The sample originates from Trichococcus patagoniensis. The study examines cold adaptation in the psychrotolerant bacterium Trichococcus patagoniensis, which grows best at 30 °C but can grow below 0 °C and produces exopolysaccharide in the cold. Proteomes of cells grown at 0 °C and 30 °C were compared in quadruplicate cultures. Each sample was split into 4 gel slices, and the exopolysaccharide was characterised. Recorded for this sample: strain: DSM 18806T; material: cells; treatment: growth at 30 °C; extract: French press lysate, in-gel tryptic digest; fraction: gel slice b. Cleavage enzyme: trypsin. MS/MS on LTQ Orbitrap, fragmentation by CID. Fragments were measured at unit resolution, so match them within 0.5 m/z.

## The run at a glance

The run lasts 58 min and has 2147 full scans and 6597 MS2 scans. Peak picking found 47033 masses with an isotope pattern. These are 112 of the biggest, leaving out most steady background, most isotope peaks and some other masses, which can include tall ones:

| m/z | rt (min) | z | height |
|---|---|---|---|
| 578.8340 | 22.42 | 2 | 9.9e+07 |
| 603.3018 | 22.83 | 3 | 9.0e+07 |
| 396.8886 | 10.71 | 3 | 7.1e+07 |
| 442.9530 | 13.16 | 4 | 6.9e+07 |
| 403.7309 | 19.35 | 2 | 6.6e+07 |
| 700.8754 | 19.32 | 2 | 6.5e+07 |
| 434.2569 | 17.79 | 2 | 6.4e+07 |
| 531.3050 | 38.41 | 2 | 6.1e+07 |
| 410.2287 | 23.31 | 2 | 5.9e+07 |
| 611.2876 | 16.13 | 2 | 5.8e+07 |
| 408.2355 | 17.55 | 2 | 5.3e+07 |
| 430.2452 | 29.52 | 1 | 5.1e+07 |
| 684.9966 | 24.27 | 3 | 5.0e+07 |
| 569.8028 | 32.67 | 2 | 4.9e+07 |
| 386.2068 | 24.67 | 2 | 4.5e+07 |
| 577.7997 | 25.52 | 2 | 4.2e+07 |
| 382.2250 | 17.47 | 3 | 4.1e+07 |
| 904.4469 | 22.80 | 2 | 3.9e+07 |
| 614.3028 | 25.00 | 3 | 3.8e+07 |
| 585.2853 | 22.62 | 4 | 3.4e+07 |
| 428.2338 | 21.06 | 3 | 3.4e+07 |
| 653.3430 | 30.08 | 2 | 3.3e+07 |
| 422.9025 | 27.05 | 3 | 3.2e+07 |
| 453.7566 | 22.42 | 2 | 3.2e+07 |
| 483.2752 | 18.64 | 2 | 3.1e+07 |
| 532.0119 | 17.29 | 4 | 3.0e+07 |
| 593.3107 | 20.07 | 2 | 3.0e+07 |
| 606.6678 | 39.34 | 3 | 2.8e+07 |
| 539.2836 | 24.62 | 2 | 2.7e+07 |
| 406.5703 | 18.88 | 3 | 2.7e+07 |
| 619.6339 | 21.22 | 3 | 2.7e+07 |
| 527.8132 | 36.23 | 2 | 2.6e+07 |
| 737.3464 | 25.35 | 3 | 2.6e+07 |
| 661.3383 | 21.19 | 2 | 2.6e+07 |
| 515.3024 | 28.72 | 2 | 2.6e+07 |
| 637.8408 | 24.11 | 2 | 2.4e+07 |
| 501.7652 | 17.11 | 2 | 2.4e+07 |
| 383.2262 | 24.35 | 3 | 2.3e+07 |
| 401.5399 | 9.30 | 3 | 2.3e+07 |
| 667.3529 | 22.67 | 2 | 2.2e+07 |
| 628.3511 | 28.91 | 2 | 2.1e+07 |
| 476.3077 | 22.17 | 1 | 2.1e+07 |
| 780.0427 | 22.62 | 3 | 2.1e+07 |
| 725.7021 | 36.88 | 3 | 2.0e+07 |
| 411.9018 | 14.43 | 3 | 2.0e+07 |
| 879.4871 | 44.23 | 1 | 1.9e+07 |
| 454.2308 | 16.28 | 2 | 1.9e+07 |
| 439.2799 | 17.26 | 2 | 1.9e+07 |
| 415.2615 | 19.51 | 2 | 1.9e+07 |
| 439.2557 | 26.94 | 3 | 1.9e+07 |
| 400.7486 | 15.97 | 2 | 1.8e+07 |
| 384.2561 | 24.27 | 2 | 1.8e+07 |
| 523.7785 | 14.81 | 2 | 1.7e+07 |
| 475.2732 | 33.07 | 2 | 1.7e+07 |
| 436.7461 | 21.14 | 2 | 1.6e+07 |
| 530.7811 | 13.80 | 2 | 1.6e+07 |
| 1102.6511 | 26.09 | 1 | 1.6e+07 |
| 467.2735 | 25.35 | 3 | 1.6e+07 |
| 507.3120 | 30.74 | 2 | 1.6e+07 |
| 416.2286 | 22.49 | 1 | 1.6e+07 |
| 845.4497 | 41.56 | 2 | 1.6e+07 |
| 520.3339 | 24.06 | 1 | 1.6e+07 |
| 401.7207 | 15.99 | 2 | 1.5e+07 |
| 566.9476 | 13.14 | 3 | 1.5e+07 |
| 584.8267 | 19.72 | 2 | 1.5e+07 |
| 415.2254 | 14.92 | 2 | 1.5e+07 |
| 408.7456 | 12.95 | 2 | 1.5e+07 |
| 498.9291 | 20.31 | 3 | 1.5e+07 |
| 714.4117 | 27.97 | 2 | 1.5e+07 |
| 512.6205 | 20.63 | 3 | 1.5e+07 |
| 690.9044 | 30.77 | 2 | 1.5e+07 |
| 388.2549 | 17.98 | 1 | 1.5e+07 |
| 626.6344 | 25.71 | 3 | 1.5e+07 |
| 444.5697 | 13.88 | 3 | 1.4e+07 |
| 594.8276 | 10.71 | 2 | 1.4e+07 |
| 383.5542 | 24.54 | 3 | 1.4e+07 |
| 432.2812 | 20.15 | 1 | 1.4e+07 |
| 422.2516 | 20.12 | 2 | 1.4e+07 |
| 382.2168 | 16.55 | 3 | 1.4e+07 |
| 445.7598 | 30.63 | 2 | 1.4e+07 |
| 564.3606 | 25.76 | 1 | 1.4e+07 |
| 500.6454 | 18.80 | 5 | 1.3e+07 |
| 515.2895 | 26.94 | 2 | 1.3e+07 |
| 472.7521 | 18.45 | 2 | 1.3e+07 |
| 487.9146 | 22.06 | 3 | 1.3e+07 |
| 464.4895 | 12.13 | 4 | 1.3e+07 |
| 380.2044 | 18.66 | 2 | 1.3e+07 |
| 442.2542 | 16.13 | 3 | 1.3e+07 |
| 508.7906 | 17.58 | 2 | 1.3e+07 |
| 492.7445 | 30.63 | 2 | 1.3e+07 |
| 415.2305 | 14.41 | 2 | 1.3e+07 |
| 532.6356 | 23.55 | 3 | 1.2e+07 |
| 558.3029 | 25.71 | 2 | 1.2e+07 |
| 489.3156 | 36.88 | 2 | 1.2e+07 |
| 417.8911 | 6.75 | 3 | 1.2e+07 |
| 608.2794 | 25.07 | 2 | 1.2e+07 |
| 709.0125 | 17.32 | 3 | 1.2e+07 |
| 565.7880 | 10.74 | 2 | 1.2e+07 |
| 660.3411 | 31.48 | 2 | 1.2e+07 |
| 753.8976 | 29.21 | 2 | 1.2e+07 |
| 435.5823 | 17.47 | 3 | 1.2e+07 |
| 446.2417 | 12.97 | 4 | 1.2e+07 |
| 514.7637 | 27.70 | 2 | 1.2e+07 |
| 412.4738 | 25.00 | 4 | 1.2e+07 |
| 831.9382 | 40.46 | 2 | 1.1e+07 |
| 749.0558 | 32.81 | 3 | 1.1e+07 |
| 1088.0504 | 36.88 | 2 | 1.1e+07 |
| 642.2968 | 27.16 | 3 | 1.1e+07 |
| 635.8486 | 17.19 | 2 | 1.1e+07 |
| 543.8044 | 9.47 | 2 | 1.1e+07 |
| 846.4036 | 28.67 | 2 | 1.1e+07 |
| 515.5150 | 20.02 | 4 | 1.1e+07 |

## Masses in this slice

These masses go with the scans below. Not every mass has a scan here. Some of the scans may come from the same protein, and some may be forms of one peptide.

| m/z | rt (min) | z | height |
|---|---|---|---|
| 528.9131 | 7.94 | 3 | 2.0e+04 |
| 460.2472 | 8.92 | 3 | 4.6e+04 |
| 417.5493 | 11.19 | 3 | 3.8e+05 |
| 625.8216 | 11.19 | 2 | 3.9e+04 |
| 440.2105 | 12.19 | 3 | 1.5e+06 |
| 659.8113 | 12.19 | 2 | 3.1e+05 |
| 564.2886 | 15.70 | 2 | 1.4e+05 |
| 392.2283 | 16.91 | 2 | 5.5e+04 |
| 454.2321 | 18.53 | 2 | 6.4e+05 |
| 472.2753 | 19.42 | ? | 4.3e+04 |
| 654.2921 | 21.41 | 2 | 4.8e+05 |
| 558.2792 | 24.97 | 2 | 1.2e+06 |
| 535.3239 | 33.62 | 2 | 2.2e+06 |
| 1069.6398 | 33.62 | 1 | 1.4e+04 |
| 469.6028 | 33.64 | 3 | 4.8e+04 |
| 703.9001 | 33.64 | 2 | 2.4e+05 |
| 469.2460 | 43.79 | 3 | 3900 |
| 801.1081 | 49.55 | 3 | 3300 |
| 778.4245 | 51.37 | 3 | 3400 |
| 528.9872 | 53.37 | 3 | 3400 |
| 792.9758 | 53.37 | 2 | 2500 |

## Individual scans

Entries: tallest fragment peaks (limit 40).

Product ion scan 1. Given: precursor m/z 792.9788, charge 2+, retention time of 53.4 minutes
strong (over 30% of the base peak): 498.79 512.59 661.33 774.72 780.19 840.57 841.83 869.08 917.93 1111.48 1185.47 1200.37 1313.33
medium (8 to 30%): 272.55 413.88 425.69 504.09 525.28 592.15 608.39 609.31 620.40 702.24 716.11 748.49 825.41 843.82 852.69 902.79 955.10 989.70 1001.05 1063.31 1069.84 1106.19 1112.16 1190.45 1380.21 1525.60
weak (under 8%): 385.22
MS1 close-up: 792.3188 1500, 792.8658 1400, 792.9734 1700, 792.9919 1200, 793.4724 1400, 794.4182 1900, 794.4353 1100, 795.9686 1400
Fragment matches:
385.22  y3
661.33  y5
748.49  y6
989.70  y8
525.28  b5
Peptide matches:
1. LQVALAQLSYLLPR (prob. 99%)
Source protein: GTPase HflX (hflX, A0A2T5IKH8)

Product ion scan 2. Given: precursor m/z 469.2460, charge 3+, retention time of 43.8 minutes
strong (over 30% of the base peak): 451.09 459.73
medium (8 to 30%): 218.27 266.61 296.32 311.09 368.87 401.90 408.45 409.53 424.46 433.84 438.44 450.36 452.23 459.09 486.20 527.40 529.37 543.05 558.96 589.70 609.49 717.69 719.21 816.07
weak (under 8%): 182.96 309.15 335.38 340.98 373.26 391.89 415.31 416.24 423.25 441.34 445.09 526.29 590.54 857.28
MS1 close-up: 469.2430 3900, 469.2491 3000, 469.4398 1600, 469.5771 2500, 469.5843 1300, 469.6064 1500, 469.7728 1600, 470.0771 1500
Fragment matches:
401.90  y4
459.09  y5
719.21  y7
424.46  y8²⁺
816.07  b7
408.45  b7²⁺
558.96  b5 or b10²⁺
Peptide matches:
1. MNSLLQEMGIAAK (prob. 90%)
Source protein: Gamma-glutamyl phosphate reductase (proA, A0A2T5IFT1)

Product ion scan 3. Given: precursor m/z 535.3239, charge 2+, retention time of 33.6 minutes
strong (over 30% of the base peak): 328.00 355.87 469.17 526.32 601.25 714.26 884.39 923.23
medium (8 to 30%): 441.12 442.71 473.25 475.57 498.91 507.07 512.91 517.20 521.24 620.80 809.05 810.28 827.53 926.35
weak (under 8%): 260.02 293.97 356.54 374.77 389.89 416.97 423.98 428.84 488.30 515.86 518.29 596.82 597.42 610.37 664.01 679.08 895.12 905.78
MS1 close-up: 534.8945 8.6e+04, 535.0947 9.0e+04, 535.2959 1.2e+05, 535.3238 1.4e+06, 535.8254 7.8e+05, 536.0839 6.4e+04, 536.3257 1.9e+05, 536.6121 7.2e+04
Fragment matches:
260.02  y2
473.25  y4
601.25  y5
714.26  y6
827.53  y7
884.39  y8
442.71  y8²⁺
469.17  b6
810.28  b9
923.23  b10
441.12  a6
526.32  p-H2O²⁺
Peptide matches:
1. GGAGLIQNVLK (prob. 99%)
Source protein: Gamma-glutamyl phosphate reductase (proA, A0A2T5IFT1)

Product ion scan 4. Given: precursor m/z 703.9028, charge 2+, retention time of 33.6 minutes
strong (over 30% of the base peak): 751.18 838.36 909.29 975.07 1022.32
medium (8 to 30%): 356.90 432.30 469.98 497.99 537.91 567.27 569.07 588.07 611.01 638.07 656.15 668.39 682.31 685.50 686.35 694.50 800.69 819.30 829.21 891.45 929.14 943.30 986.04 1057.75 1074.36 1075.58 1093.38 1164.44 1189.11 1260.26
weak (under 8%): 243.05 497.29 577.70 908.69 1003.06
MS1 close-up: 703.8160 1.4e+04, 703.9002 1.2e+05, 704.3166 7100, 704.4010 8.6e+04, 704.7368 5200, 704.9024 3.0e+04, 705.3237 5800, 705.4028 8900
Fragment matches:
588.07  y6
751.18  y7
838.36  y8
909.29  y9
1022.32  y10
1093.38  y11
1164.44  y12
243.05  b2
497.99  b5
569.07  b6
656.15  b7
819.30  b8
975.07  b10
1260.26  b13
638.07  b7-H2O
356.90  a4
469.98  a5
694.50  p-H2O²⁺
Peptide matches:
1. LEAALASYGVTIAK (prob. 99%)
Source protein: Succinyl-diaminopimelate desuccinylase (C8U37_109141, A0A2T5IKL9)

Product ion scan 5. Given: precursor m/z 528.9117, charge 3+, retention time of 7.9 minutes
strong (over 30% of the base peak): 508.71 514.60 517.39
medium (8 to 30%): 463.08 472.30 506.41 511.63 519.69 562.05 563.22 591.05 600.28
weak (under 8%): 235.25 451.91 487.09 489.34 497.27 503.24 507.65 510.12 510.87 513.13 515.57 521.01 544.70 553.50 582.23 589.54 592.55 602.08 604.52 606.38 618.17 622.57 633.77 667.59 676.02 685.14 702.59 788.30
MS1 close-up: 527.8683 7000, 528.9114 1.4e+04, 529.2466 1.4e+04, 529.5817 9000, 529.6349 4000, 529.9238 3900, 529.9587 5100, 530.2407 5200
Fragment matches: none made
Peptide matches: unassigned

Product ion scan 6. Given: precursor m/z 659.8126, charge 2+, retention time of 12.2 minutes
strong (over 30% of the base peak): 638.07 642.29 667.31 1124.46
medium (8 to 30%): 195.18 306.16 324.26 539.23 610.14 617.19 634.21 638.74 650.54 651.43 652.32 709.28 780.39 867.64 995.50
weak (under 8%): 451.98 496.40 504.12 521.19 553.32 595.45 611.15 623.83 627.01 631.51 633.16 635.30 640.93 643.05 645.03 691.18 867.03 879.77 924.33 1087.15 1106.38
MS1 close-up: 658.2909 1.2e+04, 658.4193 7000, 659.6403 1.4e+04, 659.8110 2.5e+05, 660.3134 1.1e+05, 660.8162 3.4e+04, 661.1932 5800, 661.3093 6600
Fragment matches:
496.40  y4
553.32  y5
610.14  y6
667.31  y7
780.39  y8
867.64  y9
995.50  y10
1124.46  y11
631.51  y12²⁺
195.18  b2
324.26  b3
539.23  b5
709.28  b7
924.33  b10
1106.38  y11-H2O
306.16  b3-H2O
521.19  b5-H2O
634.21  b6-H2O
691.18  b7-H2O
611.15  y6+i
Peptide matches:
1. GHEQSIGGGTYGR (prob. 99%)
Source protein: Succinyl-diaminopimelate desuccinylase (C8U37_109141, A0A2T5IKL9)

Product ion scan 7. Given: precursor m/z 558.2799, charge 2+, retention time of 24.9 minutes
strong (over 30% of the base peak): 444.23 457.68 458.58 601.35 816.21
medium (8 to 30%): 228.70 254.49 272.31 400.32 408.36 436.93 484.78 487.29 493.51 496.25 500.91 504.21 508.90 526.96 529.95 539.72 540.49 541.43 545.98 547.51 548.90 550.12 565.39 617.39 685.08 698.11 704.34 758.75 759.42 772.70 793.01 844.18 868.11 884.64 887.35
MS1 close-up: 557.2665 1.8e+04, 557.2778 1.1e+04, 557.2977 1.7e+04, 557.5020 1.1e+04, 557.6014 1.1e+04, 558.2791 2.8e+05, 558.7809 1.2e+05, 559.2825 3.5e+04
Fragment matches:
400.32  y3
547.51  y4
759.42  y6
816.21  y7
887.35  y8
444.23  y8²⁺
500.91  y9²⁺
272.31  y2 or a3
Peptide matches:
1. DLAGPDFQPR (prob. 99%)
Source protein: GTPase HflX (hflX, A0A2T5IKH8)

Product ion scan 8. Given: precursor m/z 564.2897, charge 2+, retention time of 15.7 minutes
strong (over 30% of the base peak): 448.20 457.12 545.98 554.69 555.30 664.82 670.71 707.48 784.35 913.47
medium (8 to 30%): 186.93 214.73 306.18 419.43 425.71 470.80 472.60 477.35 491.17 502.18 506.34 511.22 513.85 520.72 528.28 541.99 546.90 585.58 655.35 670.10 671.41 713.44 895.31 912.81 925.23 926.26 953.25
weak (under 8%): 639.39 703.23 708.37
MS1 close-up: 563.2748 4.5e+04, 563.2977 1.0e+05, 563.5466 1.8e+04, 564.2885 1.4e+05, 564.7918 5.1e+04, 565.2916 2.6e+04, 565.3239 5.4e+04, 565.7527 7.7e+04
Fragment matches:
655.35  y5
784.35  y6
913.47  y7
457.12  y7²⁺
513.85  y8²⁺
703.23  b6
953.25  b8
477.35  b8²⁺
555.30  p-H2O²⁺
Peptide matches:
1. TLEETELHR (prob. 99%)
Source protein: GTPase HflX (hflX, A0A2T5IKH8)

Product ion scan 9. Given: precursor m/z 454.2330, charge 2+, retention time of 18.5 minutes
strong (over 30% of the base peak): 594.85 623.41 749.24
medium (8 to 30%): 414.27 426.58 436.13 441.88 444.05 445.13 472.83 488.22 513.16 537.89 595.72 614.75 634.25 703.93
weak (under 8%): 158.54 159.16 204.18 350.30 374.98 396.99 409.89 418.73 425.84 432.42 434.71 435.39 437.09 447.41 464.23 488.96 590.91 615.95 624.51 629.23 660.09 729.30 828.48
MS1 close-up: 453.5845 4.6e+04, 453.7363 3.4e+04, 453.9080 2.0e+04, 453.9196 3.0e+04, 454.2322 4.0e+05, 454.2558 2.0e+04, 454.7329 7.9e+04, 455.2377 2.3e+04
Fragment matches:
464.23  y4
634.25  y6
749.24  y7
374.98  y7²⁺
444.05  b5
445.13  p-H2O²⁺
Peptide matches:
1. SADGLM(ox)IGK (prob. 99%)
Source protein: Gamma-glutamyl phosphate reductase (proA, A0A2T5IFT1)

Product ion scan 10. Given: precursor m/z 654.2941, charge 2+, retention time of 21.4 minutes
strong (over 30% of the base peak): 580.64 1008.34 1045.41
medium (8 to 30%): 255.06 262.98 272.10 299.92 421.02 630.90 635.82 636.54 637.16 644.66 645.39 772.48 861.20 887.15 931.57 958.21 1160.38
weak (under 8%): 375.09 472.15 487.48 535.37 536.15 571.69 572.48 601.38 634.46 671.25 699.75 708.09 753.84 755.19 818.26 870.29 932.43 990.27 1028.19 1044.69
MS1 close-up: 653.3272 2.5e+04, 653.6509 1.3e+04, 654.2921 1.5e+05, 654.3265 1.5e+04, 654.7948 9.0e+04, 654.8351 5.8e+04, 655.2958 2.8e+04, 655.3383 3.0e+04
Fragment matches:
262.98  y2
421.02  y4
536.15  y5
637.16  y6
708.09  y7
1008.34  y10
299.92  b2
472.15  b4
671.25  b6
772.48  b7
1045.41  b10
1160.38  b11
580.64  b11²⁺
818.26  y8-H2O
990.27  y10-H2O
755.19  b7-NH3
870.29  b8-NH3
272.10  a2
645.39  p-H2O²⁺
Peptide matches:
1. WLGDKATDASDE (prob. 99%)
Source protein: GTPase HflX (hflX, A0A2T5IKH8)

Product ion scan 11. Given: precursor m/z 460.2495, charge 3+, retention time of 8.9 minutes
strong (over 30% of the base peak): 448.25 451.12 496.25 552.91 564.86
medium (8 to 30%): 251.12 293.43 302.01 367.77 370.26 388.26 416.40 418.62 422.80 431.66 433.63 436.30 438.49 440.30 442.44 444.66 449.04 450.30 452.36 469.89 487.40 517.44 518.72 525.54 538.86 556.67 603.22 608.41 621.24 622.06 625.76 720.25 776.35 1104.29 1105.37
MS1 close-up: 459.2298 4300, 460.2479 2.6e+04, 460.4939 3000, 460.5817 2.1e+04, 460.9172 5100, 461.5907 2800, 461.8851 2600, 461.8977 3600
Fragment matches:
517.44  y4
776.35  y6
564.86  y9²⁺
621.24  y10²⁺
251.12  b2
603.22  b5
302.01  b5²⁺
367.77  b6²⁺
431.66  b7²⁺
1104.29  b9
552.91  b9²⁺
422.80  b7-H2O²⁺
370.26  y3-H2O or b3-H2O
388.26  y3 or b3
487.40  b8-H2O²⁺ or y8-H2O²⁺
496.25  y8²⁺ or b8²⁺
Peptide matches:
1. HIHSQMQEIKK (prob. 99%)
Source protein: GTPase HflX (hflX, A0A2T5IKH8)

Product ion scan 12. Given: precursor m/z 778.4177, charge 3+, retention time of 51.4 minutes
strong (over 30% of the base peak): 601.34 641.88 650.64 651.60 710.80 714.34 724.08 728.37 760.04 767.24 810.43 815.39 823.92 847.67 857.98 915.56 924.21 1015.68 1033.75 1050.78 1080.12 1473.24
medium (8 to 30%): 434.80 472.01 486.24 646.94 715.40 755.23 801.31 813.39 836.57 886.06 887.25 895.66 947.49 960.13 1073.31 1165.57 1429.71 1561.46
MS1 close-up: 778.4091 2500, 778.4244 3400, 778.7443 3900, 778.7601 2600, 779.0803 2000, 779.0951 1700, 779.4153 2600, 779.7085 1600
Fragment matches:
486.24  y4
601.34  y5
714.34  y6
1033.75  y9
472.01  b5
650.64  b12²⁺
810.43  b15²⁺
924.21  b17²⁺
1080.12  b20²⁺
641.88  b12-H2O²⁺
1429.71  b13-H2O
801.31  b15-H2O²⁺
857.98  b16-H2O²⁺
915.56  b17-H2O²⁺
760.04  y13²⁺ or b14²⁺
815.39  y7 or b8
715.40  y6+i
Peptide matches:
1. LTDAATLEEDKLFATLDPLTR (prob. 90%)
Source protein: GTPase HflX (hflX, A0A2T5IKH8)

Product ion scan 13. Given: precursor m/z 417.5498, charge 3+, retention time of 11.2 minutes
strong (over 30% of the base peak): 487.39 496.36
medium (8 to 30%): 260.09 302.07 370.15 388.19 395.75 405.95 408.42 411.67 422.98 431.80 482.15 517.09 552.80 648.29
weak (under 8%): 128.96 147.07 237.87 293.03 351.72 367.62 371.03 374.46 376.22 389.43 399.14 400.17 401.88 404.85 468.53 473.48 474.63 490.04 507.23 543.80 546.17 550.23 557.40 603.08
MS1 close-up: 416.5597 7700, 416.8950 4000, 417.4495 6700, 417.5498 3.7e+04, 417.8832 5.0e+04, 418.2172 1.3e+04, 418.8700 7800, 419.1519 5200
Against scan 11, the neutral mass is about 128.10 Da lighter. Shared peaks include that scan's b5²⁺, b6²⁺, b7²⁺ and b9²⁺. Shifted by that mass, divided by the ion's charge: that scan's y6 to 648.29 (y5 here), y10²⁺ to 557.40 (y9²⁺ here).
Fragment matches:
147.07  y1
260.09  y2
517.09  y4
648.29  y5
557.40  y9²⁺
388.19  b3
302.07  b5²⁺
367.62  b6²⁺
431.80  b7²⁺
496.36  b8²⁺
552.80  b9²⁺
370.15  b3-H2O
487.39  b8-H2O²⁺
411.67  p-H2O³⁺
Peptide matches:
1. HIHSQMQEIK (prob. 99%)
Source protein: GTPase HflX (hflX, A0A2T5IKH8)

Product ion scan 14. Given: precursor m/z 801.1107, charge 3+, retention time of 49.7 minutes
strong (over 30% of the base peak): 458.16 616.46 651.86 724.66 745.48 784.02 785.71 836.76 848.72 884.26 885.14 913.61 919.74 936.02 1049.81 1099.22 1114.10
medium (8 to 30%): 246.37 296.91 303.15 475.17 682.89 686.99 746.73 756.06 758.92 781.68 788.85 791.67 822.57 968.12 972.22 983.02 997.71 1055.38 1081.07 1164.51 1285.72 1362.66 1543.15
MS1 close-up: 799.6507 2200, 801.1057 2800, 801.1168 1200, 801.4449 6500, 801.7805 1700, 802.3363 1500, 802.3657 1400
Fragment matches:
303.15  y3
616.46  y6
651.86  y12²⁺
758.92  y14²⁺
972.22  y18²⁺
458.16  b5
1099.22  b11
836.76  b16²⁺
1049.81  b20²⁺
1114.10  b22²⁺
1055.38  y20-H2O²⁺
884.26  b17-H2O²⁺
919.74  b18-H2O²⁺
Peptide matches:
1. TATIALTNVTLPYALEIANQGAR (prob. 90%)
Source protein: Alanine dehydrogenase (C8U37_10420, A0A2T5INL8)

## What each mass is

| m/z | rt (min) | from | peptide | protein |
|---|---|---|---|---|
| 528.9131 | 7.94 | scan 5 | unknown | - |
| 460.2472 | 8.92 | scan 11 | HIHSQMQEIKK | hflX |
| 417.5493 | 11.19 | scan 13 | HIHSQMQEIK | hflX |
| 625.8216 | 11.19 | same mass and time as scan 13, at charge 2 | HIHSQMQEIK | hflX |
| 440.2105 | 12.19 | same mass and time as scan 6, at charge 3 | GHEQSIGGGTYGR | Succinyl-diaminopimelate desuccinylase (A0A2T5IKL9) |
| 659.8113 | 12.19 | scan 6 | GHEQSIGGGTYGR | Succinyl-diaminopimelate desuccinylase (A0A2T5IKL9) |
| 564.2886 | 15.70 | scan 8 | TLEETELHR | hflX |
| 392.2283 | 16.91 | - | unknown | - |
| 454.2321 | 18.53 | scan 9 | SADGLM(ox)IGK | proA |
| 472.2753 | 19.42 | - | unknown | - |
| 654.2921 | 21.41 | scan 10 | WLGDKATDASDE | hflX |
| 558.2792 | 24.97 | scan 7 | DLAGPDFQPR | hflX |
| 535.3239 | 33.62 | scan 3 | GGAGLIQNVLK | proA |
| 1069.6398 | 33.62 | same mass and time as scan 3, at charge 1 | GGAGLIQNVLK | proA |
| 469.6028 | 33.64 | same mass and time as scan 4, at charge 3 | LEAALASYGVTIAK | Succinyl-diaminopimelate desuccinylase (A0A2T5IKL9) |
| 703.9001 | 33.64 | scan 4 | LEAALASYGVTIAK | Succinyl-diaminopimelate desuccinylase (A0A2T5IKL9) |
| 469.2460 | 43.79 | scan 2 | MNSLLQEMGIAAK | proA |
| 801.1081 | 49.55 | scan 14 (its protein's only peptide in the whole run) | TATIALTNVTLPYALEIANQGAR | Alanine dehydrogenase (A0A2T5INL8) (rests on one peptide) |
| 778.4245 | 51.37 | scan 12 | LTDAATLEEDKLFATLDPLTR | hflX |
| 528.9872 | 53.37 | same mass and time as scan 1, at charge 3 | LQVALAQLSYLLPR | hflX |
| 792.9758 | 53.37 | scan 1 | LQVALAQLSYLLPR | hflX |

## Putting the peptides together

- Scans 1, 7, 8, 10, 11, 12 and 13: 7 peptides of GTPase HflX (hflX, A0A2T5IKH8). These scans cover residues 121-134, 165-184, 216-236, 319-328 and 408-419 of its 419 residues.
- Scans 2, 3 and 9: 3 peptides of Gamma-glutamyl phosphate reductase (proA, A0A2T5IFT1). These scans cover residues 1-13, 102-110 and 204-214 of its 416 residues.
- Scans 4 and 6: 2 peptides of Succinyl-diaminopimelate desuccinylase (C8U37_109141, A0A2T5IKL9). These scans cover residues 363-376 and 408-420 of its 467 residues.